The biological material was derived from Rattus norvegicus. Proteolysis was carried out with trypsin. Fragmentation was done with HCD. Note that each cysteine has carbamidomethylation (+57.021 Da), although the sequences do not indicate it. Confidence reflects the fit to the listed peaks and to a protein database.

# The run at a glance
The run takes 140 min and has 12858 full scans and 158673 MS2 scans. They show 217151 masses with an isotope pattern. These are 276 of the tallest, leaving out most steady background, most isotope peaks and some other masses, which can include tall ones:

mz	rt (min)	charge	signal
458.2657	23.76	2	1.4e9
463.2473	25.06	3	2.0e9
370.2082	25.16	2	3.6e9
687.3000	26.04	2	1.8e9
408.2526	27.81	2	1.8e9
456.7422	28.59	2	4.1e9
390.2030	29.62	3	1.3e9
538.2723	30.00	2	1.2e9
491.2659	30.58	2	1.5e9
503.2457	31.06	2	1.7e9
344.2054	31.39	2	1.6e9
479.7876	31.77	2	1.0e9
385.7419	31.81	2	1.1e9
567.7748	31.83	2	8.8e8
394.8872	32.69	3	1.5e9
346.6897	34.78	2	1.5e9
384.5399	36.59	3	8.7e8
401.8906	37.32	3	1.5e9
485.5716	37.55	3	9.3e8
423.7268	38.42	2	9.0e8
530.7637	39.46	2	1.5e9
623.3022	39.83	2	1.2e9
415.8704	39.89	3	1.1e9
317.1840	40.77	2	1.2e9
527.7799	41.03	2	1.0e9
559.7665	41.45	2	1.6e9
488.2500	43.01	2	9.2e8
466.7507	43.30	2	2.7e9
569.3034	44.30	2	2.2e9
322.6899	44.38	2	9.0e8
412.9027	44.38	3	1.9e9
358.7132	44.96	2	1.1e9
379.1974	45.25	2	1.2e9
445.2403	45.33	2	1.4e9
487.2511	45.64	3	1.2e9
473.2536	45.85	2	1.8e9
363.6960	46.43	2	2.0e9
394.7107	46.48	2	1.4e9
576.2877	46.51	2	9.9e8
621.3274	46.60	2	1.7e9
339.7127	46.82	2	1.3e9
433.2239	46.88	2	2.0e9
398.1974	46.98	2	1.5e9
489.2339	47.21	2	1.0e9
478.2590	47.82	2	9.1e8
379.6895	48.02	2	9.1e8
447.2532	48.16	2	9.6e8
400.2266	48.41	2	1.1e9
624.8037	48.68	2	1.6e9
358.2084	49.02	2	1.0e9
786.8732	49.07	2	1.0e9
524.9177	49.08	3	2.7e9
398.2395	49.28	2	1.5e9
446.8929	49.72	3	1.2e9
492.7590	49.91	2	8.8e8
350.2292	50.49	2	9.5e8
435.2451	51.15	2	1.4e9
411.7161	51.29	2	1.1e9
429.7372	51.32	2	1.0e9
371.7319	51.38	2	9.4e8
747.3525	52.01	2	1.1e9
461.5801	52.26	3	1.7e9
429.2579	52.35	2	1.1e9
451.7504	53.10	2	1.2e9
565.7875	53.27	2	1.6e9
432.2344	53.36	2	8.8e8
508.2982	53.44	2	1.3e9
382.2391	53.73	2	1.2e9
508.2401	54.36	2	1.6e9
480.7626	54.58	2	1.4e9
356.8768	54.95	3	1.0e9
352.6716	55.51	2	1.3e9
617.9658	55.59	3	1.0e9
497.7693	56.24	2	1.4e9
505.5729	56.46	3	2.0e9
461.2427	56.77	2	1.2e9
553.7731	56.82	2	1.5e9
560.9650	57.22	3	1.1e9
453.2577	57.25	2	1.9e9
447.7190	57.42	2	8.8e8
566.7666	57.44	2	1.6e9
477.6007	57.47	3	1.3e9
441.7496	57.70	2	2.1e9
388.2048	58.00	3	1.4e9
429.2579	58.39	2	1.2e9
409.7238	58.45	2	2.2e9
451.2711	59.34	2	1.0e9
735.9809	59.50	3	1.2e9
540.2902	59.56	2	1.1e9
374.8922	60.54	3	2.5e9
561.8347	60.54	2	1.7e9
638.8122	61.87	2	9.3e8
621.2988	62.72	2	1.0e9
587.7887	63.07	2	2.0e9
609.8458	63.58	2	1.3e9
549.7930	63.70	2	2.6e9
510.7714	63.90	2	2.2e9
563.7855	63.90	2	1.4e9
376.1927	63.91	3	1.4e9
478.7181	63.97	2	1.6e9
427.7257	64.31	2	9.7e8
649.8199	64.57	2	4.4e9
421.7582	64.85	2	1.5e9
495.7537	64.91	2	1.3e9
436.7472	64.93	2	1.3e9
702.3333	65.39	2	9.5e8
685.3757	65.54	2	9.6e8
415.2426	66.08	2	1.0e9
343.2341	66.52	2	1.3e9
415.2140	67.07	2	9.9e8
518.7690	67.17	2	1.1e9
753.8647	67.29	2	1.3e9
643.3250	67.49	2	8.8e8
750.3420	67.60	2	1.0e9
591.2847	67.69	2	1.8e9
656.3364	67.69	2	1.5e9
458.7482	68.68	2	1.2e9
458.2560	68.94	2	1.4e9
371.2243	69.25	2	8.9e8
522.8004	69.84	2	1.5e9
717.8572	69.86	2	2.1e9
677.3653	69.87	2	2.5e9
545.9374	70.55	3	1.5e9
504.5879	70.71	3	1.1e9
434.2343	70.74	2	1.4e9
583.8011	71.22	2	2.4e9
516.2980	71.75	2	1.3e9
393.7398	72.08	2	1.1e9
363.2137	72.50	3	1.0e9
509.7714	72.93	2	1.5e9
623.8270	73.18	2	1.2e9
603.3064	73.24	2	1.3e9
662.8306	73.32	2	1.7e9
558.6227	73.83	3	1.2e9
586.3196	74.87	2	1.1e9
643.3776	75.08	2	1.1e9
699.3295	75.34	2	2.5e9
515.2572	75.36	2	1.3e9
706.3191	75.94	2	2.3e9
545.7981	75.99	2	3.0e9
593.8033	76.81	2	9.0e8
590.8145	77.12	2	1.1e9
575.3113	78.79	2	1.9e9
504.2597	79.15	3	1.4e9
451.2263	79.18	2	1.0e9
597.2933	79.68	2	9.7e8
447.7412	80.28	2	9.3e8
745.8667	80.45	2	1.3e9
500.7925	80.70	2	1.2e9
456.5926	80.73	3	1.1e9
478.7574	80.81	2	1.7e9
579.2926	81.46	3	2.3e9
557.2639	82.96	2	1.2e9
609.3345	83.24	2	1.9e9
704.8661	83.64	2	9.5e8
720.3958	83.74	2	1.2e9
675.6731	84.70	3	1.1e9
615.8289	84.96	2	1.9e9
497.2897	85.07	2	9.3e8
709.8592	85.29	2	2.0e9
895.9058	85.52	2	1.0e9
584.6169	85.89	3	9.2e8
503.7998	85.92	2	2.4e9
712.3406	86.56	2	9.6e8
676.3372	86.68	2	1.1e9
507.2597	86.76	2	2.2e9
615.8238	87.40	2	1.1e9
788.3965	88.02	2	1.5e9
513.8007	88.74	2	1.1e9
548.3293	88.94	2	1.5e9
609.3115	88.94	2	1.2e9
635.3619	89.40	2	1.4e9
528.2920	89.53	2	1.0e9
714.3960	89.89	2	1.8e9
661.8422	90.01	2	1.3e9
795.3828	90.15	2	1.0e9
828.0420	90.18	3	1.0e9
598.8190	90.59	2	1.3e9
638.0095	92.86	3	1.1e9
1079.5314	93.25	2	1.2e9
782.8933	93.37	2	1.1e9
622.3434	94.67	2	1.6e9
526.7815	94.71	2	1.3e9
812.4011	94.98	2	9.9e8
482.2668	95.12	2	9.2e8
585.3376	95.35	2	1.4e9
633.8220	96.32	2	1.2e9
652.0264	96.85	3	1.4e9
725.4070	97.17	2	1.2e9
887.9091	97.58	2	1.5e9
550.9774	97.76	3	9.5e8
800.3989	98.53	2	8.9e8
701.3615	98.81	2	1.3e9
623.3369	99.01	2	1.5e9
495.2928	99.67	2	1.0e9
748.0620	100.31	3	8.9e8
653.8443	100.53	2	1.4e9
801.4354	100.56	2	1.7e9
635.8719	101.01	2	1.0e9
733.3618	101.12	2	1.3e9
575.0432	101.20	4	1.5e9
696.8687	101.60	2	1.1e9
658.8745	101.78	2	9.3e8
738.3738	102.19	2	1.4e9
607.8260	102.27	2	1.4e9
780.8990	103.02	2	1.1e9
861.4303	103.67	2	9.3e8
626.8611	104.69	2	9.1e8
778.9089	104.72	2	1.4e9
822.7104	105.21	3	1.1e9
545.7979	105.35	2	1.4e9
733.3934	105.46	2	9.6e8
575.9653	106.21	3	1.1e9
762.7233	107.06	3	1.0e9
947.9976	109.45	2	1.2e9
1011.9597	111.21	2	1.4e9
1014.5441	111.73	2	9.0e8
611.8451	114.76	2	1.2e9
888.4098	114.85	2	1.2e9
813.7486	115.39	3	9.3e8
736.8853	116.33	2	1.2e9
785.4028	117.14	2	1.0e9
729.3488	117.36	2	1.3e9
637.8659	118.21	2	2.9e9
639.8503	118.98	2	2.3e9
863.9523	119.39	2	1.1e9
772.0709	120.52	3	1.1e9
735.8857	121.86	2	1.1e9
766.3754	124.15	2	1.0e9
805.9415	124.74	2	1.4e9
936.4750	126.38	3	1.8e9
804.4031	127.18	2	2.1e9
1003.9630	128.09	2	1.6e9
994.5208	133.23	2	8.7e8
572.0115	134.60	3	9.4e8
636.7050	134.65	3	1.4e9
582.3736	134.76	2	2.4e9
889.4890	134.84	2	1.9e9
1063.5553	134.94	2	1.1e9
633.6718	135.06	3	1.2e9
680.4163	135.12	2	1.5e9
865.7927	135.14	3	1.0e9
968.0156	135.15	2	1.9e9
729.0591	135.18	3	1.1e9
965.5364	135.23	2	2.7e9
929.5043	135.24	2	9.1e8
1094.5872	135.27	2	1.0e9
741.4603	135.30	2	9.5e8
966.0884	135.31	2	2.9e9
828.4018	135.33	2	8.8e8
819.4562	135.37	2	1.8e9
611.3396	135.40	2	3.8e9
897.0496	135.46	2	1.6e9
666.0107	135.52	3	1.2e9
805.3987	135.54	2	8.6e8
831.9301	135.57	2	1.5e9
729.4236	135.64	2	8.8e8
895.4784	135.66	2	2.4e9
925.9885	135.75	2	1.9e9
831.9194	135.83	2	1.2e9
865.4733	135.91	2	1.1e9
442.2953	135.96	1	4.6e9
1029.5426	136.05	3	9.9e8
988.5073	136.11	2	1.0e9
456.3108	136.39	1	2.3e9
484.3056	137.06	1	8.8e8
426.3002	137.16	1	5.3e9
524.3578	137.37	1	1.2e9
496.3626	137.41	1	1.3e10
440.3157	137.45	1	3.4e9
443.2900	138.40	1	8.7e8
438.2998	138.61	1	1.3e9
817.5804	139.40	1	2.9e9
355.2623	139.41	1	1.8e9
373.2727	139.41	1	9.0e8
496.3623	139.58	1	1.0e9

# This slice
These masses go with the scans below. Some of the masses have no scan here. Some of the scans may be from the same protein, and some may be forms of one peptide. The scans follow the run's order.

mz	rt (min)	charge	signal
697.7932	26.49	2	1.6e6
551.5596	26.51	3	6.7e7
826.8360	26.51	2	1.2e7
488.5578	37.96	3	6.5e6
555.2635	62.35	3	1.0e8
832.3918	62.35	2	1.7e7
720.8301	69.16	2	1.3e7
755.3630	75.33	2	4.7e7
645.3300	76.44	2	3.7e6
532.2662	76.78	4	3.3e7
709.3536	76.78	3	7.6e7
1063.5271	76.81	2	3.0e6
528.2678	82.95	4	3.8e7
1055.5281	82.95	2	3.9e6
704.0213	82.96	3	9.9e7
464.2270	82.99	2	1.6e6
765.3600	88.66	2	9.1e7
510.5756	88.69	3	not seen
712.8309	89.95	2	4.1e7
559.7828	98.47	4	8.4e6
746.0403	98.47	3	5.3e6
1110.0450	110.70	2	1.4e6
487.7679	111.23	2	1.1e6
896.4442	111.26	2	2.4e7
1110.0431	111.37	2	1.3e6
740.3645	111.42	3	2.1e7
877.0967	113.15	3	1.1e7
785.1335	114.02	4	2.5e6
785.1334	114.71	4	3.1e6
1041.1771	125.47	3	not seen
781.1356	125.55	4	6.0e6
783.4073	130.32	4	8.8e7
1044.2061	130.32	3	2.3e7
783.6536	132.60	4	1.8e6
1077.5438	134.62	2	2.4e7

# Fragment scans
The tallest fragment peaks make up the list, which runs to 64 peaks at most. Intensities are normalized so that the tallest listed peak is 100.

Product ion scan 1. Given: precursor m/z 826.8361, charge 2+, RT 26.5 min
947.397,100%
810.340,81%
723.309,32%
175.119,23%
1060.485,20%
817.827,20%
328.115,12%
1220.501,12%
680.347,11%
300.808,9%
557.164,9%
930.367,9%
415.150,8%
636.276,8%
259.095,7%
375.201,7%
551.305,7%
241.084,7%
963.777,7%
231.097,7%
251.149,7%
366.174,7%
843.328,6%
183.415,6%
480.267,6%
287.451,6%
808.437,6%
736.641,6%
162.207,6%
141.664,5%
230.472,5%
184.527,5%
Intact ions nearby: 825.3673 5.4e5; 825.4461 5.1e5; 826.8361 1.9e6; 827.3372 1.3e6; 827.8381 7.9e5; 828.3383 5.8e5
Ranking:
  EESSCIHSSCTAER, 99%
From: Murinoglobulin-1 (Mug1, Q03626) (or a close relative)
Annotated peaks: y(1) +R at 175.119, y(3) +AE at 375.201, y(5) +CT at 636.276, y(6) +S at 723.309, y(7) +S at 810.340, y(8) +H at 947.397, y(9) +I at 1060.485, y(10) +C at 1220.501, b(2) +EE at 259.095, b(7) at 843.328, b(8) +S at 930.367, b(2)-H2O at 241.084, b(3)-H2O at 328.115, b(4)-H2O at 415.150, a(2) at 231.097, p-H2O(2+) at 817.827, int(IH) at 251.149

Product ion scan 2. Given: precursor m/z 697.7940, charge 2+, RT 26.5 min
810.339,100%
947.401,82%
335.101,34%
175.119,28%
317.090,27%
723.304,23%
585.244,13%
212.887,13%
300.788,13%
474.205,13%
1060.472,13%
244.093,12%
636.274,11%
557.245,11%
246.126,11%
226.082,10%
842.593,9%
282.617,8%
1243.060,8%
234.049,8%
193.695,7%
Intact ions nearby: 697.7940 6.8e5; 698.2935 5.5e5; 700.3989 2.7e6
Against scan 1, this peptide measures about 258.08 Da lighter. The two peak together, so the shorter may have broken off the longer in the ion source. Recurring here: scan 1's y(1), y(5), y(6), y(7), y(8) and y(9). Moved by the same mass: that scan's b(7) to 585.244 (b(5) here).
Ranking:
  SSCIHSSCTAER, 99%
From: Murinoglobulin-1 (Mug1, Q03626) (or a close relative)
Annotated peaks: y(1) +R at 175.119, y(5) at 636.274, y(6) +S at 723.304, y(7) +S at 810.339, y(8) +H at 947.401, y(8)(2+) at 474.205, y(9) +I at 1060.472, b(3) +SSC at 335.101, b(5) +IH at 585.244, b(3)-H2O at 317.090, a(5) at 557.245

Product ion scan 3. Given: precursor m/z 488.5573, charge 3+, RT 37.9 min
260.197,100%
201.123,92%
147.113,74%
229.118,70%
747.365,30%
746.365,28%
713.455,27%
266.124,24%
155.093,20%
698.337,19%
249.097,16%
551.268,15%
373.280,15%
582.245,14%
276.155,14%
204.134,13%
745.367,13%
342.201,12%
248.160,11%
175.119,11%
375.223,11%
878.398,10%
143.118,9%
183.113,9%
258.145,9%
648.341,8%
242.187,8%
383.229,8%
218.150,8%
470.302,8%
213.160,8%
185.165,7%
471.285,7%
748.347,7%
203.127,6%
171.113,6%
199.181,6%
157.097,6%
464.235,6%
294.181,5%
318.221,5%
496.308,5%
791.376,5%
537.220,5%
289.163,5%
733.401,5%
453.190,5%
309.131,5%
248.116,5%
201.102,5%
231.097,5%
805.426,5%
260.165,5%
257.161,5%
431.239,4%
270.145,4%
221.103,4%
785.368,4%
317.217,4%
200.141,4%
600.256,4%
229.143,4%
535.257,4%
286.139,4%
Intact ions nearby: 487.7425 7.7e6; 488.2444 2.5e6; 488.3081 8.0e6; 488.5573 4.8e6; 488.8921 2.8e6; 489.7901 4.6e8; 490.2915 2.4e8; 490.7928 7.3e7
Ranking:
  LCHGNPSFSSETK, 99%
From: Murinoglobulin-1 (Mug1, Q03626) (or a close relative)
Annotated peaks: y(1) +K at 147.113, y(2) +T at 248.160, y(4) +SE at 464.235, y(5) +S at 551.268, y(6) +F at 698.337, y(7) +S at 785.368, b(5) at 582.245

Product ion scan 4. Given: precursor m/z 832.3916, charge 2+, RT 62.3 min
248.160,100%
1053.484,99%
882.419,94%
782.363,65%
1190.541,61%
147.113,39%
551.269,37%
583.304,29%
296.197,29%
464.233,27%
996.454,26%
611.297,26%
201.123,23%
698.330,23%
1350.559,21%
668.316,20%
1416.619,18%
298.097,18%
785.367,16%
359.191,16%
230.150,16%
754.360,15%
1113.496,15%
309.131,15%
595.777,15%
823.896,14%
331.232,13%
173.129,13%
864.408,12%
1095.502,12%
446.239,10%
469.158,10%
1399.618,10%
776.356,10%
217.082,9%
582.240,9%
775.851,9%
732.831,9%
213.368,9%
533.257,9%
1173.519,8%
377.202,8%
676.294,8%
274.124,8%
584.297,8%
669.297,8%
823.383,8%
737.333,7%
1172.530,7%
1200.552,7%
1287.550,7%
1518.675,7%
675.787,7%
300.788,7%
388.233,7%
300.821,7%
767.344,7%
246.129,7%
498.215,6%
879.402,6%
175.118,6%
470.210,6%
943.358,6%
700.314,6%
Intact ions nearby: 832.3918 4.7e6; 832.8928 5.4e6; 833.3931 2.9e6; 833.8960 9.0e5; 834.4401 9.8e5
Against scan 3, the neutral mass is about 200.12 Da heavier. Recurring here: that scan's y(1), y(2), y(4), y(5), y(6) and y(7). Moved by the same mass: that scan's b(5) to 782.363 (b(7) here).
Ranking:
  ISLCHGNPSFSSETK, 99%
From: Murinoglobulin-1 (Mug1, Q03626)
Annotated peaks: y(1) +K at 147.113, y(2) +T at 248.160, y(3) +E at 377.202, y(4) +S at 464.233, y(5) +S at 551.269, y(6) +F at 698.330, y(7) +S at 785.367, y(8) +P at 882.419, y(9) +N at 996.454, y(10) +G at 1053.484, y(11) +H at 1190.541, y(11)(2+) at 595.777, y(12) +C at 1350.559, y(12)(2+) at 675.787, y(14)(2+) +SL at 775.851, b(2) +IS at 201.123, b(5) +LCH at 611.297, b(6) +G at 668.316, b(7) +N at 782.363, b(8) +P at 879.402, b(10) +SF at 1113.496, b(11) +S at 1200.552, b(13) +SE at 1416.619, y(2)-H2O at 230.150, y(3)-H2O at 359.191, y(5)-H2O at 533.257, y(7)-H2O at 767.344, y(8)-H2O at 864.408, y(11)-H2O at 1172.530, y(11)-NH3 at 1173.519, b(3)-H2O at 296.197, b(10)-H2O at 1095.502, b(13)-NH3 at 1399.618, b(13)-NH3(2+) at 700.314, a(2) at 173.129, a(5) at 583.304, a(7) at 754.360, p-H2O(2+) at 823.383, int(SE) at 217.082, int(LC-CO) at 246.129, int(LC) at 274.124, int(CH) at 298.097, int(HGN) at 309.131, int(CHGN) at 469.158, int(SLCH) at 498.215, y(12)(2+) isotope at 676.294, y(14)(2+) isotope at 776.356

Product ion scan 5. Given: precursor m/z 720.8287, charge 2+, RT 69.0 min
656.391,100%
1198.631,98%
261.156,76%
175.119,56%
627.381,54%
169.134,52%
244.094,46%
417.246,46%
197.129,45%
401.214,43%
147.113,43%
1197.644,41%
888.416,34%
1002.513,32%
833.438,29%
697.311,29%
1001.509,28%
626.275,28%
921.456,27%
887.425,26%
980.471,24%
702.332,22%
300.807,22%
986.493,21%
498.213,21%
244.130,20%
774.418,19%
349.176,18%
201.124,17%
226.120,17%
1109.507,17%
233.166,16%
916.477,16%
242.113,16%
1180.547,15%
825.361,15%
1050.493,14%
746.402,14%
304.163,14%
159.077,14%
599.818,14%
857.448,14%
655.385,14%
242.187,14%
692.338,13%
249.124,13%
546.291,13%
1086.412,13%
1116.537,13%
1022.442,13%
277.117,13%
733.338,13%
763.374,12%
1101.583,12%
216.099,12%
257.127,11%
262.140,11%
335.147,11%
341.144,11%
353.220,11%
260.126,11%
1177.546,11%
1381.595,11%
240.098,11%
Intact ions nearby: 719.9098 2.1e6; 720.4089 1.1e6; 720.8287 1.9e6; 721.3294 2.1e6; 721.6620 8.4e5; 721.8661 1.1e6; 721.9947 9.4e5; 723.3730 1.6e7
Ranking:
  GGEFEM[+15.9949]M[+15.9949]PLGVNK, 99%
From: Murinoglobulin-1 (Mug1, Q03626)
Annotated peaks: y(1) +K at 147.113, y(2) +N at 261.156, y(4) +GV at 417.246, y(6) +PL at 627.381, y(7) +M[+15.9949] at 774.418, y(8) +M[+15.9949] at 921.456, y(9) +E at 1050.493, b(3) +GGE at 244.094, y(2)-NH3 at 244.130, y(9)-CH4SO at 986.493, y(10)-NH3 at 1180.547, a(3) at 216.099

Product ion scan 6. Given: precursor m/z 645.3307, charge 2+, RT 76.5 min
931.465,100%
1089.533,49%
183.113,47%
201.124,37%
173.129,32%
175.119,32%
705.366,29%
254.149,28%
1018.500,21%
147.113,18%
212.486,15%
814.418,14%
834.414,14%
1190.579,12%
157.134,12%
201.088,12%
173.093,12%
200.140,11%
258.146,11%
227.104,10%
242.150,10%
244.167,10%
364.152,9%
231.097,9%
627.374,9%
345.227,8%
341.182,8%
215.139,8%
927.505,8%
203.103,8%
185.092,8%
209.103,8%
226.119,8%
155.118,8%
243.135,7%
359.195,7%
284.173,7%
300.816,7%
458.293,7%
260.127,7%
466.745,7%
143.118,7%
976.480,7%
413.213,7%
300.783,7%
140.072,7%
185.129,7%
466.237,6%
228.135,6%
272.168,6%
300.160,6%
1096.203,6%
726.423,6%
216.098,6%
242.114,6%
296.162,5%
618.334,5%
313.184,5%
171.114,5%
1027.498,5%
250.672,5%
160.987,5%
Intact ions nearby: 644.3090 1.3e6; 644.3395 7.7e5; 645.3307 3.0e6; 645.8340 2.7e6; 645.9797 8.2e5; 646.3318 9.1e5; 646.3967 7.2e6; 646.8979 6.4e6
Ranking:
  VTASPQ[+0.9840]SLCGLR, 99%
From: Murinoglobulin-1 (Mug1, Q03626) (or a close relative)
Annotated peaks: y(1) +R at 175.119, y(3) +GL at 345.227, y(5) +LC at 618.334, y(6) +S at 705.366, y(7) +Q[+0.9840] at 834.414, y(8) +P at 931.465, y(8)(2+) at 466.237, y(9) +S at 1018.500, y(10) +A at 1089.533, y(11) +T at 1190.579, b(2) +VT at 201.124, b(4) +AS at 359.195, b(2)-H2O at 183.113, b(3)-H2O at 254.149, b(4)-H2O at 341.182, a(2) at 173.129, a(3) at 244.167, int(GL-CO) at 143.118, int(GL) at 171.114, int(TA) at 173.093, int(SP) at 185.092, int(PQ[+0.9840]) at 227.104

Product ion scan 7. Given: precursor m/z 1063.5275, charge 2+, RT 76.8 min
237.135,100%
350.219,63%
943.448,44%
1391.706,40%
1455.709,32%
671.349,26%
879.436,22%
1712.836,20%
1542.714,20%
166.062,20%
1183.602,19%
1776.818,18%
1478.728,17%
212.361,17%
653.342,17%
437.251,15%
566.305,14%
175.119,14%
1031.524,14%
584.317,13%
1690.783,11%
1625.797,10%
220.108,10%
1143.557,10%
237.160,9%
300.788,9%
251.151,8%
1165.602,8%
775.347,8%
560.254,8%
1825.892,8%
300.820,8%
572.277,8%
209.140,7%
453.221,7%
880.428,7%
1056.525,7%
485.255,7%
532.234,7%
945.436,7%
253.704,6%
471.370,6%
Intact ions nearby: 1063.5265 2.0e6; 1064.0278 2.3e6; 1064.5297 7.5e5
Ranking:
  VHLSFSPSQSLPASQTHM[+15.9949]R, 99%
From: Murinoglobulin-1 (Mug1, Q03626) (or a close relative)
Annotated peaks: y(1) +R at 175.119, y(4) +THM[+15.9949] at 560.254, y(6) +SQ at 775.347, y(8) +PA at 943.448, y(9) +L at 1056.525, y(10) +S at 1143.557, y(10)(2+) at 572.277, y(13) +PSQ at 1455.709, y(14) +S at 1542.714, y(16) +SF at 1776.818, b(2) +VH at 237.135, b(3) +L at 350.219, b(4) +S at 437.251, b(5) +F at 584.317, b(6) +S at 671.349, b(11) at 1183.602, y(8)-CH4SO at 879.436, y(13)-CH4SO at 1391.706, y(14)-CH4SO at 1478.728, y(15)-CH4SO at 1625.797, y(16)-CH4SO at 1712.836, b(5)-H2O at 566.305, b(6)-H2O at 653.342, b(11)-H2O at 1165.602, a(2) at 209.140, p-CH4SO(2+) at 1031.524, int(HL) at 251.151

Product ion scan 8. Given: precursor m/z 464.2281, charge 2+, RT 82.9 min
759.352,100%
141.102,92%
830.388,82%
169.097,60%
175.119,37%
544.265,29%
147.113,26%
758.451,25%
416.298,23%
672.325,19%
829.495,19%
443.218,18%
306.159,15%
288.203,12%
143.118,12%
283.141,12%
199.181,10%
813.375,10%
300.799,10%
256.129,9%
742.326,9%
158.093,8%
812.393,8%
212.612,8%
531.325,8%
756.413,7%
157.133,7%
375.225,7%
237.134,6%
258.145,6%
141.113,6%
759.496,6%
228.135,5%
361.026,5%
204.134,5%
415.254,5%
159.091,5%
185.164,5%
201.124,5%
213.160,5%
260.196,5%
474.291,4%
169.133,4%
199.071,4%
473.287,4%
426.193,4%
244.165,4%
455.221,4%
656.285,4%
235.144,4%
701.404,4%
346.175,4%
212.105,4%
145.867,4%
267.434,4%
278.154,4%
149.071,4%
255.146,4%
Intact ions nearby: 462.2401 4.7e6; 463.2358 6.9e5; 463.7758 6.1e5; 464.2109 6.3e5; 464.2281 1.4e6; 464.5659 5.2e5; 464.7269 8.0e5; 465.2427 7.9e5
Ranking:
  PASQTHMR, 99%
From: Murinoglobulin-1 (Mug1, Q03626) (or a close relative)
Annotated peaks: y(1) +R at 175.119, y(2) +M at 306.159, y(3) +H at 443.218, y(4) +T at 544.265, y(5) +Q at 672.325, y(6) +S at 759.352, y(7) +A at 830.388, b(2) +PA at 169.097, b(3) +S at 256.129, y(1)-NH3 at 158.093, y(3)-NH3 at 426.193, y(6)-NH3 at 742.326, a(2) at 141.102, a(3) at 228.135, p-H2O(2+) at 455.221

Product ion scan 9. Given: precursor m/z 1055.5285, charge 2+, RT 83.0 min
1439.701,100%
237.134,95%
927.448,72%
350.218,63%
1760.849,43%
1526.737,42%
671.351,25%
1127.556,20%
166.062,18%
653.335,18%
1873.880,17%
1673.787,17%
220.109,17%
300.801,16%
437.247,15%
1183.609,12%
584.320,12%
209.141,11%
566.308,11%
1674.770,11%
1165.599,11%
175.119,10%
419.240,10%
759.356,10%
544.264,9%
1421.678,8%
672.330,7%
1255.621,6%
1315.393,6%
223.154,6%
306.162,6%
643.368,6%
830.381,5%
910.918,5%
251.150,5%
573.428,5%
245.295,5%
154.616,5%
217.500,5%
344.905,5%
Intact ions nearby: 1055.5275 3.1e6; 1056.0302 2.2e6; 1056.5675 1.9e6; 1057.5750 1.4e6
Against scan 7, the neutral mass is about 16.00 Da lighter. Recurring here: that scan's b(2), b(3), b(4), b(5), b(6), b(11) and y(1). Shifted by that mass: scan 7's y(4) to 544.264, y(6) to 759.356, y(8) to 927.448, y(10) to 1127.556, y(13) to 1439.701.
Ranking:
  VHLSFSPSQSLPASQTHMR, 99%
From: Murinoglobulin-1 (Mug1, Q03626) (or a close relative)
Annotated peaks: y(1) +R at 175.119, y(2) +M at 306.162, y(4) +TH at 544.264, y(5) +Q at 672.330, y(6) +S at 759.356, y(7) +A at 830.381, y(8) +P at 927.448, y(10) +SL at 1127.556, y(11) +Q at 1255.621, y(13) +PS at 1439.701, y(14) +S at 1526.737, y(15) +F at 1673.787, y(16) +S at 1760.849, b(2) +VH at 237.134, b(3) +L at 350.218, b(4) +S at 437.247, b(5) +F at 584.320, b(6) +S at 671.351, b(11) at 1183.609, b(4)-H2O at 419.240, b(5)-H2O at 566.308, b(6)-H2O at 653.335, b(11)-H2O at 1165.599, a(2) at 209.141, int(HL-CO) at 223.154, int(HL) at 251.150

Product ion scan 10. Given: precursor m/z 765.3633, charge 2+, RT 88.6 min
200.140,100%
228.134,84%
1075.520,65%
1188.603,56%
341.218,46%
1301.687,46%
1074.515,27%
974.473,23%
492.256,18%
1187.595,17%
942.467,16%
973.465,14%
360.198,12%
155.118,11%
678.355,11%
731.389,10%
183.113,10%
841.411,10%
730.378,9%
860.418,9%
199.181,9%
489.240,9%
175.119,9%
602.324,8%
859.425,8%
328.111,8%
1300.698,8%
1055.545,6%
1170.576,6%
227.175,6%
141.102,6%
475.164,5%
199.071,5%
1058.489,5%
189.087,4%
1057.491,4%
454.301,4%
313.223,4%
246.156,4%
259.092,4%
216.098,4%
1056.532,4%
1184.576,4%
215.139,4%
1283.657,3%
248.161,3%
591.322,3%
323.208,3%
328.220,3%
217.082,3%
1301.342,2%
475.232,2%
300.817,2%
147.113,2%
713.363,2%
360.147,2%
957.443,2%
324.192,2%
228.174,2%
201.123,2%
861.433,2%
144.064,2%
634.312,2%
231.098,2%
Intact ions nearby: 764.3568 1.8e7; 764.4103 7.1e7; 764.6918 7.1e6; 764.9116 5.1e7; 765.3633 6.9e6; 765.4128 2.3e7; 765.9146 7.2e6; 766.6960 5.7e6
Ranking:
  DTEELTYSVPYGR, 90%
From: Murinoglobulin-1 (Mug1, Q03626) (or a close relative)
Annotated peaks: y(1) +R at 175.119, y(4) +PYG at 492.256, y(5) +V at 591.322, y(6) +S at 678.355, y(7) +Y at 841.411, y(8) +T at 942.467, y(9) +L at 1055.545, y(10) +E at 1184.576, b(2) +DT at 217.082, b(4) +EE at 475.164, y(4)-NH3 at 475.232, b(2)-H2O at 199.071, b(3)-H2O at 328.111, a(2) at 189.087
Probably co-isolated: NILLTNEQLENAR (2+, m/z 764.41): b(2) at 228.134, y(2) at 246.156, b(3) at 341.218, y(3) at 360.198, b(4) at 454.301, y(4) at 489.240, y(5) at 602.324, y(6) at 730.378, y(7) at 859.425, y(8) at 973.465, y(9) at 1074.515, y(10) at 1187.595

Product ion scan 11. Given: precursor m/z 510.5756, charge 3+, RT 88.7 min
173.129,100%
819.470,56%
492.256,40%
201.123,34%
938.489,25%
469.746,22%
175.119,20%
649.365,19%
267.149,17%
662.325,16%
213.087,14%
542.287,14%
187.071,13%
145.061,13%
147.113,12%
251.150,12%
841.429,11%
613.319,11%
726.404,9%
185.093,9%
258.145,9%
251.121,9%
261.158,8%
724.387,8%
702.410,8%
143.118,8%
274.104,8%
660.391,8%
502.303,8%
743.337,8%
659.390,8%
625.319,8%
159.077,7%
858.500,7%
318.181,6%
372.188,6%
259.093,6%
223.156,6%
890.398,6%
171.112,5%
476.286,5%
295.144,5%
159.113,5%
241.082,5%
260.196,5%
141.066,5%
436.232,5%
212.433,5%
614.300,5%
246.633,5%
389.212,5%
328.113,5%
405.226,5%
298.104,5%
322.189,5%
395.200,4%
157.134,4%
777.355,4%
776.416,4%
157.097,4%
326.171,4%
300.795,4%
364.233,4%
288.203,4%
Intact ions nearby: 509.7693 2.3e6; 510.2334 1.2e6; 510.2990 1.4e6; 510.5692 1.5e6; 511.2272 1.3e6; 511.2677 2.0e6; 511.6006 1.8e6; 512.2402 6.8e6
The same neutral mass as scan 10, at another charge and at about the same time. The peaks in common include scan 10's y(1), y(4) and y(7).
Ranking:
  DTEELTYSVPYGR, 90%
From: Murinoglobulin-1 (Mug1, Q03626) (or a close relative)
Annotated peaks: y(1) +R at 175.119, y(3) +YG at 395.200, y(4) +P at 492.256, y(4)(2+) at 246.633, y(7) +YSV at 841.429, b(3)-H2O at 328.113
Probably co-isolated: TVGLFLQGGK (2+, m/z 510.30): y(1) at 147.113, b(2) at 201.123, b(3) at 258.145, y(3) at 261.158, y(4) at 389.212, y(6) at 649.365, y(8) at 819.470

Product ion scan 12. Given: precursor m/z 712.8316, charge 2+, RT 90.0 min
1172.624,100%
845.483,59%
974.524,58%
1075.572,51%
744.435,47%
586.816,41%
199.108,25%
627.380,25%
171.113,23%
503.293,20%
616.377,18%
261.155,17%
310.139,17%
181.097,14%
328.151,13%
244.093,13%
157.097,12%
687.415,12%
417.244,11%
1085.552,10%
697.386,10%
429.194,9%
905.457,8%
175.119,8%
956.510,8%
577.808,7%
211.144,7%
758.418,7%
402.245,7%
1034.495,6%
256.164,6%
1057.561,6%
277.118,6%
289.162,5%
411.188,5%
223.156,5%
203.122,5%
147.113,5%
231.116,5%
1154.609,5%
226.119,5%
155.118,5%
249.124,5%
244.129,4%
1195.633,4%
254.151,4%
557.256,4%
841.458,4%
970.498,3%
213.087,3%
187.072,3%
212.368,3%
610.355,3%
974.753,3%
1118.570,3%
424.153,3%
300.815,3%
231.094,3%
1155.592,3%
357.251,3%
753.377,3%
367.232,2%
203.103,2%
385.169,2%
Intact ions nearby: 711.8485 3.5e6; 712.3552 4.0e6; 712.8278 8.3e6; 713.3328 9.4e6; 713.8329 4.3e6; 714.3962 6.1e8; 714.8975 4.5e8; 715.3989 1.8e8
Relative to scan 5, this peptide measures about 15.99 Da lighter. The peaks in common include that scan's b(3), y(1), y(2), y(4) and y(6). Moved by the same mass: scan 5's y(7) to 758.418, y(8) to 905.457, y(9) to 1034.495.
Ranking:
  GGEFEM[+15.9949]MPLGVNK, 90%
From: Murinoglobulin-1 (Mug1, Q03626)
Annotated peaks: y(1) +K at 147.113, y(2) +N at 261.155, y(4) +GV at 417.244, y(6) +PL at 627.380, y(7) +M at 758.418, y(8) +M[+15.9949] at 905.457, y(9) +E at 1034.495, b(3) +GGE at 244.093, y(2)-NH3 at 244.129, y(6)-NH3 at 610.355, y(8)-CH4SO at 841.458, y(9)-CH4SO at 970.498

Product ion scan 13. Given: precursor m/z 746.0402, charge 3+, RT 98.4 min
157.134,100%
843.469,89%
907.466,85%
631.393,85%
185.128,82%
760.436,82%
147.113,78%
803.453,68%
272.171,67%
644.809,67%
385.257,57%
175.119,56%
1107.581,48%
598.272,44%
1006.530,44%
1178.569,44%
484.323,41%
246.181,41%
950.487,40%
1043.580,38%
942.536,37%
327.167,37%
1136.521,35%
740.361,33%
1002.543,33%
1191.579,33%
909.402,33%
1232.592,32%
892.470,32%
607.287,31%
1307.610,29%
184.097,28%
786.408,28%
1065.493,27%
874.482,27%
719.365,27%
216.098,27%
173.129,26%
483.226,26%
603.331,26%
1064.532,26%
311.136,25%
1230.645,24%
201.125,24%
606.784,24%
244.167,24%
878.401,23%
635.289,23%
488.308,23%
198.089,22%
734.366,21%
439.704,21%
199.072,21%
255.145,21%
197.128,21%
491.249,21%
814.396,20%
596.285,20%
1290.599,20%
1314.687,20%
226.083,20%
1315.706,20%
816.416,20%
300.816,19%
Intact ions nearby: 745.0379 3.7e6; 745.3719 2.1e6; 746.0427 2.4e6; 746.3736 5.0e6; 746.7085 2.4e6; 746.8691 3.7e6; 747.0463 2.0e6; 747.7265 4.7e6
Ranking:
  QSGVKEEHSFTVM[+15.9949]EFVLPR, 99%
From: Murinoglobulin-1 (Mug1, Q03626) (or a close relative)
Annotated peaks: y(1) +R at 175.119, y(2) +P at 272.171, y(3) +L at 385.257, y(4) +V at 484.323, y(5) +F at 631.393, y(6) +E at 760.436, y(7) +M[+15.9949] at 907.466, y(8) +V at 1006.530, y(9) +T at 1107.581, b(2) +QS at 216.098, y(2)-NH3 at 255.145, y(7)-CH4SO at 843.469, y(8)-CH4SO at 942.536, b(2)-H2O at 198.089, b(2)-NH3 at 199.072, b(8)-NH3 at 878.401, b(8)-NH3(2+) at 439.704, b(9)-NH3(2+) at 483.226, b(11)-H2O(2+) at 606.784, b(11)-NH3(2+) at 607.287, p-NH3(3+) at 740.361
Probably co-isolated: ALENNM[+15.9949]SLDEIVK (2+, m/z 746.37): y(1) at 147.113, b(2) at 185.128, y(2) at 246.181, y(4) at 488.308, y(5) at 603.331, y(7) at 803.453, y(8) at 950.487, y(9) at 1064.532, y(10) at 1178.569, y(11) at 1307.610

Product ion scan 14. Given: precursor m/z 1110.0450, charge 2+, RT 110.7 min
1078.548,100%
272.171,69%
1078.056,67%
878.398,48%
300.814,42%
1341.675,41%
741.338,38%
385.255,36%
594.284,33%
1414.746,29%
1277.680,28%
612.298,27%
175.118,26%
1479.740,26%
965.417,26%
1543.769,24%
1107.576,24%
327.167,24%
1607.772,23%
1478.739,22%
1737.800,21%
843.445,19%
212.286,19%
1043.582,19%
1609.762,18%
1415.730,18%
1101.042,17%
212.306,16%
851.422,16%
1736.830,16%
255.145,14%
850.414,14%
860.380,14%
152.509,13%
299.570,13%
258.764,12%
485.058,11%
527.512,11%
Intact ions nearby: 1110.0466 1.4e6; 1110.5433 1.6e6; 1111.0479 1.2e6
Relative to scan 13, this peptide measures about 17.02 Da lighter. The peaks in common include that scan's y(1), y(2), y(3) and y(9).
Ranking:
  [-17.0265]-QSGVKEEHSFTVM[+15.9949]EFVLPR, 99%
From: Murinoglobulin-1 (Mug1, Q03626) (or a close relative)
Annotated peaks: y(1) +R at 175.118, y(2) +P at 272.171, y(3) +L at 385.255, y(9) at 1107.576, y(11) +SF at 1341.675, y(12) +H at 1478.739, y(13) +E at 1607.772, y(14) +E at 1736.830, b(6) at 612.298, b(7) +E at 741.338, b(8) +H at 878.398, b(9) +S at 965.417, y(2)-NH3 at 255.145, y(9)-CH4SO at 1043.582, y(11)-CH4SO at 1277.680, y(12)-CH4SO at 1414.746, b(6)-H2O at 594.284, b(8)-H2O at 860.380, p-H2O(2+) at 1101.042, y(12) isotope at 1479.740

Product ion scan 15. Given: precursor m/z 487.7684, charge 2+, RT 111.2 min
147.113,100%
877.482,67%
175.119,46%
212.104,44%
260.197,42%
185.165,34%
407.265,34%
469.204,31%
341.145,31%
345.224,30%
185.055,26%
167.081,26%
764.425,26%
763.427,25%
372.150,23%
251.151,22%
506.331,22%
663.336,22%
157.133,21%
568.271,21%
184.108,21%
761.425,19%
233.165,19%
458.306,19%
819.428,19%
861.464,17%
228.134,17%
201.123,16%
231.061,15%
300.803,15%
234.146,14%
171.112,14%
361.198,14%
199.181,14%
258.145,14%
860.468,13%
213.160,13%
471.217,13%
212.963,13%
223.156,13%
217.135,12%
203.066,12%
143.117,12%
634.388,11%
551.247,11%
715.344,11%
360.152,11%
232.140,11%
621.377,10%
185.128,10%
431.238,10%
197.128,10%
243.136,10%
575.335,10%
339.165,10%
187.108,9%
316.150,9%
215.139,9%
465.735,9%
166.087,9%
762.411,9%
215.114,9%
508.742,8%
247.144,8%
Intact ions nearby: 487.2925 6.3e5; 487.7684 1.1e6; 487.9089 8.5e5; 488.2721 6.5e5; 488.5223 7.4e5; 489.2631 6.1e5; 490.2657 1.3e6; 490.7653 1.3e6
Ranking:
  PNEQVFIK, 99%
From: Murinoglobulin-1 (Mug1, Q03626) (or a close relative)
Annotated peaks: y(1) +K at 147.113, y(2) +I at 260.197, y(3) +F at 407.265, y(4) +V at 506.331, y(5) +Q at 634.388, y(6) +E at 763.427, y(7) +N at 877.482, b(2) +PN at 212.104, b(3) +E at 341.145, b(4) +Q at 469.204, b(5) +V at 568.271, b(6) +F at 715.344, b(5)-NH3 at 551.247, a(2) at 184.108, int(NEQ) at 372.150, int(NEQV) at 471.217

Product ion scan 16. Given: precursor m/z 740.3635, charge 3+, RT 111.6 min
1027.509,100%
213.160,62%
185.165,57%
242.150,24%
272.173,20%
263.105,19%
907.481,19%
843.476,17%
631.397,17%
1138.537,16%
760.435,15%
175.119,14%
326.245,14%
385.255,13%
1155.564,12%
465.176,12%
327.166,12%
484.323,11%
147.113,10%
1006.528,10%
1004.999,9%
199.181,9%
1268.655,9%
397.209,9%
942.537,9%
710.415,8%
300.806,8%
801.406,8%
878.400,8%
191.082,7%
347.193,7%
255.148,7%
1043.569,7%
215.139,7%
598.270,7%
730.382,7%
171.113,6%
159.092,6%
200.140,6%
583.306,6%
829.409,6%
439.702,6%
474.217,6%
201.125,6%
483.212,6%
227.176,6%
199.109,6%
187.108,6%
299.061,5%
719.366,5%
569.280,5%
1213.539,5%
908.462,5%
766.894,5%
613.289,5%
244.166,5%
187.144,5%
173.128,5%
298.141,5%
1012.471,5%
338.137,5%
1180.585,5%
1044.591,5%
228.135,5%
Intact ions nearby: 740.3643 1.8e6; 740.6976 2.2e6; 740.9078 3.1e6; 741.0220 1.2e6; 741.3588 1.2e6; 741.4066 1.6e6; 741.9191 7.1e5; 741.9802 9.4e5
Same neutral mass as scan 14, at another charge. Shared peaks include scan 14's b(8), y(1), y(2) and y(3).
Ranking:
  [-17.0265]-QSGVKEEHSFTVM[+15.9949]EFVLPR, 99%
From: Murinoglobulin-1 (Mug1, Q03626) (or a close relative)
Annotated peaks: y(1) +R at 175.119, y(2) +P at 272.173, y(3) +L at 385.255, y(4) +V at 484.323, y(5) +F at 631.397, y(6) +E at 760.435, y(7) +M[+15.9949] at 907.481, y(8) +V at 1006.528, b(8) at 878.400, b(8)(2+) at 439.702, b(9)(2+) +S at 483.212, b(11) +FT at 1213.539, y(2)-NH3 at 255.148, y(7)-CH4SO at 843.476, y(8)-CH4SO at 942.537, b(4)-NH3 at 338.137, b(6)-NH3(2+) at 298.141, b(9)-H2O(2+) at 474.217, b(11)-H2O(2+) at 598.270
Probably co-isolated: VLIQPEAFSVYSK (2+, m/z 740.91): y(1) at 147.113, b(2) at 213.160, b(3) at 326.245, y(3) at 397.209, y(5) at 583.306, y(9) at 1027.509, y(10) at 1155.564, y(11) at 1268.655

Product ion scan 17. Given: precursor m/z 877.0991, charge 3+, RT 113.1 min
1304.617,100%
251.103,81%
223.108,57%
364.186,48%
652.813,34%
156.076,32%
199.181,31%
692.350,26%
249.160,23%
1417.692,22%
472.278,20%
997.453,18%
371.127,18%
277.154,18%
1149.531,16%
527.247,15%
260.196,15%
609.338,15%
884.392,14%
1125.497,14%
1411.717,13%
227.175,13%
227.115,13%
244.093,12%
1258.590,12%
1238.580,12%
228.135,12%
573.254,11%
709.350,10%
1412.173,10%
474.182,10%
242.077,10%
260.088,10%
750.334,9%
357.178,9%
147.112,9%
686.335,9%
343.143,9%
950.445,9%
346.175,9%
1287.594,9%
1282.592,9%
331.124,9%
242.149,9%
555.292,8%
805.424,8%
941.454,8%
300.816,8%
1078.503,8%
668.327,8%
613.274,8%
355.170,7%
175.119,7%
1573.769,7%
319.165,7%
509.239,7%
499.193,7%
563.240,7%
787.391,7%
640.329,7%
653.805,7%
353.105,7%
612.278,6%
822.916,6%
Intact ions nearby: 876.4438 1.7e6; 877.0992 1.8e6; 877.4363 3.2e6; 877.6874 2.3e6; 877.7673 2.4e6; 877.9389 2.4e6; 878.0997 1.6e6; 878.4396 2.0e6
Ranking:
  SYIYLDTEAGVLPCNQIHTVQAH, 99%
From: Murinoglobulin-1 (Mug1, Q03626) (or a close relative)
Annotated peaks: y(1) +H at 156.076, y(2) +A at 227.115, y(3) +Q at 355.170, y(5) +TV at 555.292, y(6) +H at 692.350, y(7) +I at 805.424, y(11) at 1304.617, y(11)(2+) at 652.813, y(12) +L at 1417.692, y(12)(2+) at 709.350, y(14) +GV at 1573.769, y(14)(2+) at 787.391, y(15)(2+) +A at 822.916, b(2) +SY at 251.103, b(3) +I at 364.186, b(4) +Y at 527.247, b(5) +L at 640.329, y(11)-NH3 at 1287.594, b(3)-H2O at 346.175, b(4)-H2O at 509.239, a(2) at 223.108, int(VQ) at 228.135, int(QI) at 242.149, int(YI-CO) at 249.160, int(YI) at 277.154, int(EAGV) at 357.178, int(PCNQI) at 613.274, int(PCNQIH) at 750.334

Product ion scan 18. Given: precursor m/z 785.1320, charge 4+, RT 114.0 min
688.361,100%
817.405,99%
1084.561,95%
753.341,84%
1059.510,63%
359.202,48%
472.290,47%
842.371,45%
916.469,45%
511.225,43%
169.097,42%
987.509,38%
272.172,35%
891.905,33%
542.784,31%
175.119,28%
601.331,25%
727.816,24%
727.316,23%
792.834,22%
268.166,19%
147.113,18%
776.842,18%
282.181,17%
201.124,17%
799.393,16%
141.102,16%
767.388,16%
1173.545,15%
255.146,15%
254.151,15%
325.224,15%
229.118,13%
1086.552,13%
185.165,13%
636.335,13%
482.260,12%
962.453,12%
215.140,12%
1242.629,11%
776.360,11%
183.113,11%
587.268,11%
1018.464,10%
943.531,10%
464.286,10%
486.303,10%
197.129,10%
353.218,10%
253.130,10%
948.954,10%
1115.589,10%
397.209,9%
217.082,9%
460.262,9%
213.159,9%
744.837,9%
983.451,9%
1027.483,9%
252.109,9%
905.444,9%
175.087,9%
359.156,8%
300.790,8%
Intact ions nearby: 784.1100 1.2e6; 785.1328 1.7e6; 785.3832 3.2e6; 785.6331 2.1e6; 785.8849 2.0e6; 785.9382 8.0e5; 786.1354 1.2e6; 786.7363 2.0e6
Ranking:
  IKHPTYCYEM[+15.9949]NMVVLSAPAVESELSPR, 95%
From: Murinoglobulin-1 (Mug1, Q03626)
Annotated peaks: y(1) +R at 175.119, y(2) +P at 272.172, y(3) +S at 359.202, y(4) +L at 472.290, y(5) +E at 601.331, y(6) +S at 688.361, y(7) +E at 817.405, y(8) +V at 916.469, y(9) +A at 987.509, y(10) +P at 1084.561, y(10)(2+) at 542.784, y(12) +SA at 1242.629, b(11)(2+) at 727.316, b(12)(2+) +M at 792.834, b(13)(2+) +V at 842.371, b(14)(2+) +V at 891.905, b(17)(2+) +LSA at 1027.483, y(2)-NH3 at 255.146, y(7)-H2O at 799.393, b(16)-NH3(2+) at 983.451, b(17)-H2O(2+) at 1018.464, int(AP-CO) at 141.102, int(AP) at 169.097, int(LS-H2O) at 183.113, int(VL-CO) at 185.165, int(LS) at 201.124, int(VL) at 213.159, int(ES) at 217.082, int(VE) at 229.118, int(PAV) at 268.166, int(PAVE) at 397.209, b(11)(2+) isotope at 727.816

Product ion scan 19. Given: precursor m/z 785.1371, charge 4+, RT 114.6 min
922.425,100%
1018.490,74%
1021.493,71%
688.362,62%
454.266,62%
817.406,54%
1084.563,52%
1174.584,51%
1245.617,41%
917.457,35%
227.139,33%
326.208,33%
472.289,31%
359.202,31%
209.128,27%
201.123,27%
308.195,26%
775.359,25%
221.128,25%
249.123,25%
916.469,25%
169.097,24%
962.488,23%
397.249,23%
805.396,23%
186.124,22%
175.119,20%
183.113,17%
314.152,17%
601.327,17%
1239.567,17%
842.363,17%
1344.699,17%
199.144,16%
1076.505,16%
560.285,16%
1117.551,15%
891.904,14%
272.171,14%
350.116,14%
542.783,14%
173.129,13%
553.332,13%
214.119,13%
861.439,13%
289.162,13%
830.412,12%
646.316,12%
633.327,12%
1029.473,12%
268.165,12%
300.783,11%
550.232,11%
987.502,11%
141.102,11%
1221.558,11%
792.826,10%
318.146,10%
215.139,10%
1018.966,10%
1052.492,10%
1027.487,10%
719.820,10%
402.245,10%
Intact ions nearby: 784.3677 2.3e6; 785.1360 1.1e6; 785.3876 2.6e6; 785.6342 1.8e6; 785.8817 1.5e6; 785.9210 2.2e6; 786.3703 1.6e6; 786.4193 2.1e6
Same precursor as scan 18. Recurring here: that scan's y(4), y(5), y(6), y(7), y(8), y(9), y(10) and y(10)(2+).
Ranking:
  IKHPTYCYEM[+15.9949]NMVVLSAPAVESELSPR, 55%
  IKHPTYCYEMNM[+15.9949]VVLSAPAVESELSPR, 40%
From: Murinoglobulin-1 (Mug1, Q03626)
Annotated peaks under the best match: y(1) +R at 175.119, y(2) +P at 272.171, y(3) +S at 359.202, y(4) +L at 472.289, y(5) +E at 601.327, y(6) +S at 688.362, y(7) +E at 817.406, y(8) +V at 916.469, y(9) +A at 987.502, y(10) +P at 1084.563, y(10)(2+) at 542.783, b(12)(2+) at 792.826, b(13)(2+) +V at 842.363, b(14)(2+) +V at 891.904, b(17)(2+) +LSA at 1027.487, b(17)-H2O(2+) at 1018.490, b(17)-NH3(2+) at 1018.966, int(PAV) at 268.165

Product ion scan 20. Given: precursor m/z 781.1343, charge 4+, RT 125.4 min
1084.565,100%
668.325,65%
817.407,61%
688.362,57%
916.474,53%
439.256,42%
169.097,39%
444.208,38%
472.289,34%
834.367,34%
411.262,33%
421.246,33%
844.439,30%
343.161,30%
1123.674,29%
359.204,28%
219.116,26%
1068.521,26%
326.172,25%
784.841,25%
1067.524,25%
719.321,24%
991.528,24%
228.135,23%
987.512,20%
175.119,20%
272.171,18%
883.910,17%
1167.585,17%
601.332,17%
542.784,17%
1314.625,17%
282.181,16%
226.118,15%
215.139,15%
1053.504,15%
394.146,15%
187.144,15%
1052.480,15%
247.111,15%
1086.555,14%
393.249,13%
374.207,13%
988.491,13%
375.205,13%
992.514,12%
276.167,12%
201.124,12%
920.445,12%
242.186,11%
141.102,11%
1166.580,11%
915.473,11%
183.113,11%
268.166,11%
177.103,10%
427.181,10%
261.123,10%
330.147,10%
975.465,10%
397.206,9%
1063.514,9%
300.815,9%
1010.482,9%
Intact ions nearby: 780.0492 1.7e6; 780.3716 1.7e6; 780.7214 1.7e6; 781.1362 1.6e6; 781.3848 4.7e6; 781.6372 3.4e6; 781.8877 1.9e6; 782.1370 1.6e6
Relative to scan 18, this peptide measures about 15.99 Da lighter. Recurring here: that scan's y(4), y(5), y(6), y(7), y(8), y(9), y(10) and y(10)(2+). Shifted by that mass, divided by the ion's charge: scan 18's b(11)(2+) to 719.321, b(12)(2+) to 784.841, b(13)(2+) to 834.367, b(14)(2+) to 883.910.
Ranking:
  IKHPTYCYEMNMVVLSAPAVESELSPR, 99%
From: Murinoglobulin-1 (Mug1, Q03626)
Annotated peaks: y(1) +R at 175.119, y(2) +P at 272.171, y(3) +S at 359.204, y(4) +L at 472.289, y(5) +E at 601.332, y(6) +S at 688.362, y(7) +E at 817.407, y(8) +V at 916.474, y(9) +A at 987.512, y(10) +P at 1084.565, y(10)(2+) at 542.784, b(2) +IK at 242.186, b(7)(3+) at 300.815, b(8) +Y at 1063.514, b(11)(2+) +EMN at 719.321, b(12)(2+) +M at 784.841, b(13)(2+) +V at 834.367, b(14)(2+) +V at 883.910, y(4)-NH3(2+) at 228.135, y(23)-H2O(2+) at 1314.625, b(17)-H2O(2+) at 1010.482, int(AP-CO) at 141.102, int(AP) at 169.097, int(LS-H2O) at 183.113, int(LS) at 201.124, int(PAV) at 268.166, int(PAVE) at 397.206

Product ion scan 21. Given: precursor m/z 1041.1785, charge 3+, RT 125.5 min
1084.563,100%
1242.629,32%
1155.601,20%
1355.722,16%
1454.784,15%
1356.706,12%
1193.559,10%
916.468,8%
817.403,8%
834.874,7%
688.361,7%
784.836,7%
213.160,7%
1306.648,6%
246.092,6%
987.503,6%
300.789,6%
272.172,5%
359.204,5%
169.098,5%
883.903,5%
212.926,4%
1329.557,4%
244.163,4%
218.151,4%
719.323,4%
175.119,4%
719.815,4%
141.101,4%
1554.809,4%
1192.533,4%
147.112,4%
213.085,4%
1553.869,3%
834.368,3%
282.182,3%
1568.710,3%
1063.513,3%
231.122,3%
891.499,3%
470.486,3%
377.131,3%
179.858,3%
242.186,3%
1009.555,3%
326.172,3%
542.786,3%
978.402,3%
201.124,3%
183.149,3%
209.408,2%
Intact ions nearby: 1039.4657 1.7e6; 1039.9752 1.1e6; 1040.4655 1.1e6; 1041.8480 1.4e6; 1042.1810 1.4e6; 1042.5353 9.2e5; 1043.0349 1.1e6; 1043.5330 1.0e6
Same neutral mass as scan 20, in a different charge state and at about the same time. Shared peaks include that scan's y(2), y(3), y(6), y(7), y(8), y(9), y(10) and y(10)(2+).
Ranking:
  IKHPTYCYEMNMVVLSAPAVESELSPR, 99%
From: Murinoglobulin-1 (Mug1, Q03626)
Annotated peaks: y(1) +R at 175.119, y(2) +P at 272.172, y(3) +S at 359.204, y(6) +SEL at 688.361, y(7) +E at 817.403, y(8) +V at 916.468, y(9) +A at 987.503, y(10) +P at 1084.563, y(10)(2+) at 542.786, y(11) +A at 1155.601, y(12) +S at 1242.629, y(13) +L at 1355.722, y(14) +V at 1454.784, y(15) +V at 1553.869, b(2) +IK at 242.186, b(8) at 1063.513, b(9) +E at 1192.533, b(11)(2+) +MN at 719.323, b(12)(2+) +M at 784.836, b(13)(2+) +V at 834.368, b(14)(2+) +V at 883.903, int(AP-CO) at 141.101, int(AP) at 169.098, int(LS) at 201.124, int(VL) at 213.160, int(MN) at 246.092, int(MNM) at 377.131

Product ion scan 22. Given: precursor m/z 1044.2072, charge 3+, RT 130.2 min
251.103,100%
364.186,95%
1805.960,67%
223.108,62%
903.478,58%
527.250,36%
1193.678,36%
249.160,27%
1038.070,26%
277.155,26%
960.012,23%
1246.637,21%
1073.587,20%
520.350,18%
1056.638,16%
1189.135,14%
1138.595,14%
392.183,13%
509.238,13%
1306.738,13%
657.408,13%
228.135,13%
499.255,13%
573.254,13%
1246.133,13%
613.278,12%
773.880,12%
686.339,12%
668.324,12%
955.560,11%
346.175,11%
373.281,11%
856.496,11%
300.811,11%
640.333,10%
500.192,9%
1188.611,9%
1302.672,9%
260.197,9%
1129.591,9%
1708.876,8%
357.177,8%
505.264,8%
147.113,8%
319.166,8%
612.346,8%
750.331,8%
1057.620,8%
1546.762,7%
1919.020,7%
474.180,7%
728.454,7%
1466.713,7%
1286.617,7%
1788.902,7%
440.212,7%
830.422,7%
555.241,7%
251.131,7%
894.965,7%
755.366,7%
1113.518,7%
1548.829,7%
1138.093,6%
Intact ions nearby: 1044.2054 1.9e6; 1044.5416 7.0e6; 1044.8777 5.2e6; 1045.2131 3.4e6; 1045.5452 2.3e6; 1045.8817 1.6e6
Relative to scan 17, this peptide measures about 501.32 Da heavier. Recurring here: that scan's b(2), b(3), b(4) and b(5). Shifted by that mass: scan 17's y(1) to 657.408 (y(5) here), y(2) to 728.454 (y(6) here), y(3) to 856.496 (y(7) here), y(5) to 1056.638 (y(9) here), y(6) to 1193.678 (y(10) here).
Ranking:
  SYIYLDTEAGVLPCNQIHTVQAHFILK, 99%
From: Murinoglobulin-1 (Mug1, Q03626) (or a close relative)
Annotated peaks: y(1) +K at 147.113, y(2) +L at 260.197, y(3) +I at 373.281, y(4) +F at 520.350, y(5) +H at 657.408, y(6) +A at 728.454, y(7) +Q at 856.496, y(8) +V at 955.560, y(9) +T at 1056.638, y(10) +H at 1193.678, y(11) +I at 1306.738, y(14) +CNQ at 1708.876, y(15) +P at 1805.960, y(15)(2+) at 903.478, y(16) +L at 1919.020, y(16)(2+) at 960.012, y(18)(2+) +GV at 1038.070, y(19)(2+) +A at 1073.587, y(20)(2+) +E at 1138.093, y(21)(2+) +T at 1188.611, y(22)(2+) +D at 1246.133, y(23)(2+) +L at 1302.672, b(2) +SY at 251.103, b(3) +I at 364.186, b(4) +Y at 527.250, b(5) +L at 640.333, b(6) +D at 755.366, b(10) at 1113.518, y(15)-NH3 at 1788.902, y(15)-NH3(2+) at 894.965, y(20)-NH3(2+) at 1129.591, b(3)-H2O at 346.175, b(4)-H2O at 509.238, a(2) at 223.108, a(4) at 499.255, int(VQ) at 228.135, int(YI-CO) at 249.160, int(YI) at 277.155, int(EAGV) at 357.177, int(YLD) at 392.183, int(PCNQ) at 500.192, int(IYLD) at 505.264, int(PCNQI) at 613.278, int(PCNQIH) at 750.331, y(20)(2+) isotope at 1138.595, y(22)(2+) isotope at 1246.637

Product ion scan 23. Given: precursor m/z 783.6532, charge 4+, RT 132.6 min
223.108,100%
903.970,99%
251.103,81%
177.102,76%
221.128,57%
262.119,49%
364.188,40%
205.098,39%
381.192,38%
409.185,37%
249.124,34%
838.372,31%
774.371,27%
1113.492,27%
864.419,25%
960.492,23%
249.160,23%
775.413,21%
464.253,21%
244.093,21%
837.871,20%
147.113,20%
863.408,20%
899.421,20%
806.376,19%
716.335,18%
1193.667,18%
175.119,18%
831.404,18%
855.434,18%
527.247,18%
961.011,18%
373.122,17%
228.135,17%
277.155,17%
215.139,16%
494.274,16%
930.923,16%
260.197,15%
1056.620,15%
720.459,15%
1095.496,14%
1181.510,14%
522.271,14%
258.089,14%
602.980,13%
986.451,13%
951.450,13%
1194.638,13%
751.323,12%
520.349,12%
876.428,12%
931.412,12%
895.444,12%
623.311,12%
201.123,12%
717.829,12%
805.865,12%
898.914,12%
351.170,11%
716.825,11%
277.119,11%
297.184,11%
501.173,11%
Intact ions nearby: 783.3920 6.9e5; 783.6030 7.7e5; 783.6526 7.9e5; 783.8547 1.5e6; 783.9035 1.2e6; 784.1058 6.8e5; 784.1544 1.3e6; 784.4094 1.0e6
Relative to scan 22, the neutral mass is about 0.98 Da heavier. Shared peaks include that scan's b(2), b(3), b(4), y(1), y(2), y(4), y(9) and y(10). Shifted by that mass, divided by the ion's charge: that scan's y(15)(2+) to 903.970.
Ranking:
  SYIYLDTEAGVLPCN[+0.9840]QIHTVQAHFILK, 65%
  SYIYLDTEAGVLPCNQ[+0.9840]IHTVQAHFILK, 20%
From: Murinoglobulin-1 (Mug1, Q03626) (or a close relative)
Annotated peaks under the best match: y(1) +K at 147.113, y(2) +L at 260.197, y(4) +FI at 520.349, y(9) at 1056.620, y(10) +H at 1193.667, y(13)(2+) +N[+0.9840]QI at 775.413, y(14)(2+) +C at 855.434, y(15)(2+) +P at 903.970, y(15)(3+) at 602.980, b(2) +SY at 251.103, b(3) +I at 364.188, b(4) +Y at 527.247, b(10) at 1113.492, y(15)-NH3(2+) at 895.444, b(10)-H2O at 1095.496, a(2) at 223.108, int(AGV) at 228.135, int(PCN[+0.9840]Q) at 501.173, int(PCN[+0.9840]QIH) at 751.323

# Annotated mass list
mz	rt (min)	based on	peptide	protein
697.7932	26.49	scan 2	SSCIHSSCTAER	Mug1 (or a close relative)
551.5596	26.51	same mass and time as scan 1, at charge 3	EESSCIHSSCTAER	Mug1 (or a close relative)
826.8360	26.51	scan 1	EESSCIHSSCTAER	Mug1 (or a close relative)
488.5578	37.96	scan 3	LCHGNPSFSSETK	Mug1 (or a close relative)
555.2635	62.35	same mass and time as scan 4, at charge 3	ISLCHGNPSFSSETK	Mug1
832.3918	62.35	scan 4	ISLCHGNPSFSSETK	Mug1
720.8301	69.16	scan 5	GGEFEM[+15.9949]M[+15.9949]PLGVNK	Mug1
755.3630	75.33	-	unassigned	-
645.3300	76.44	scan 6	VTASPQ[+0.9840]SLCGLR	Mug1 (or a close relative)
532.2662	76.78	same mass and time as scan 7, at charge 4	VHLSFSPSQSLPASQTHM[+15.9949]R	Mug1 (or a close relative)
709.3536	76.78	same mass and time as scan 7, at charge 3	VHLSFSPSQSLPASQTHM[+15.9949]R	Mug1 (or a close relative)
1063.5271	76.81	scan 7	VHLSFSPSQSLPASQTHM[+15.9949]R	Mug1 (or a close relative)
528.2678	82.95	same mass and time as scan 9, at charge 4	VHLSFSPSQSLPASQTHMR	Mug1 (or a close relative)
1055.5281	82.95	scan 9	VHLSFSPSQSLPASQTHMR	Mug1 (or a close relative)
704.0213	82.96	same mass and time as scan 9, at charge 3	VHLSFSPSQSLPASQTHMR	Mug1 (or a close relative)
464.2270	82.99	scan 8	PASQTHMR	Mug1 (or a close relative)
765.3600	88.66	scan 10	DTEELTYSVPYGR	Mug1 (or a close relative)
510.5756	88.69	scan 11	DTEELTYSVPYGR	Mug1 (or a close relative)
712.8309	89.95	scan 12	GGEFEM[+15.9949]MPLGVNK	Mug1
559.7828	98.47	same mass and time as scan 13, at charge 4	QSGVKEEHSFTVM[+15.9949]EFVLPR	Mug1 (or a close relative)
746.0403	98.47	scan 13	QSGVKEEHSFTVM[+15.9949]EFVLPR	Mug1 (or a close relative)
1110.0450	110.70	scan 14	[-17.0265]-QSGVKEEHSFTVM[+15.9949]EFVLPR	Mug1 (or a close relative)
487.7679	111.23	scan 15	PNEQVFIK	Mug1 (or a close relative)
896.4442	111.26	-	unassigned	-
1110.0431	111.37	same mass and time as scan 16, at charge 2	[-17.0265]-QSGVKEEHSFTVM[+15.9949]EFVLPR	Mug1 (or a close relative)
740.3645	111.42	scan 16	[-17.0265]-QSGVKEEHSFTVM[+15.9949]EFVLPR	Mug1 (or a close relative)
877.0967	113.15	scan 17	SYIYLDTEAGVLPCNQIHTVQAH	Mug1 (or a close relative)
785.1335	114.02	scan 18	IKHPTYCYEM[+15.9949]NMVVLSAPAVESELSPR	Mug1
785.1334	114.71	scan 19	IKHPTYCYEM[+15.9949]NMVVLSAPAVESELSPR (site uncertain)	Mug1
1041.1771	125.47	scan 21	IKHPTYCYEMNMVVLSAPAVESELSPR	Mug1
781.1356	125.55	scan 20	IKHPTYCYEMNMVVLSAPAVESELSPR	Mug1
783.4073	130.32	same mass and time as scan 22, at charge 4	SYIYLDTEAGVLPCNQIHTVQAHFILK	Mug1 (or a close relative)
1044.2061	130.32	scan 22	SYIYLDTEAGVLPCNQIHTVQAHFILK	Mug1 (or a close relative)
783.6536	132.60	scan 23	SYIYLDTEAGVLPCN[+0.9840]QIHTVQAHFILK (site uncertain)	Mug1 (or a close relative)
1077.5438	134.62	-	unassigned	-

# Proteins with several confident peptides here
- Scans 1, 2, 3, 4, 5, 6, 7, 8, 9, 10, 11, 12, 13, 14, 15, 16, 17, 18, 19, 20, 21, 22 and 23: 14 peptides of Murinoglobulin-1 (Mug1, Q03626). These scans cover residues 210-228, 266-280, 378-385, 425-438, 455-481, 568-598, 650-662 and 683-722 of its 1487 residues. 11 of the peptides could also come from a close relative.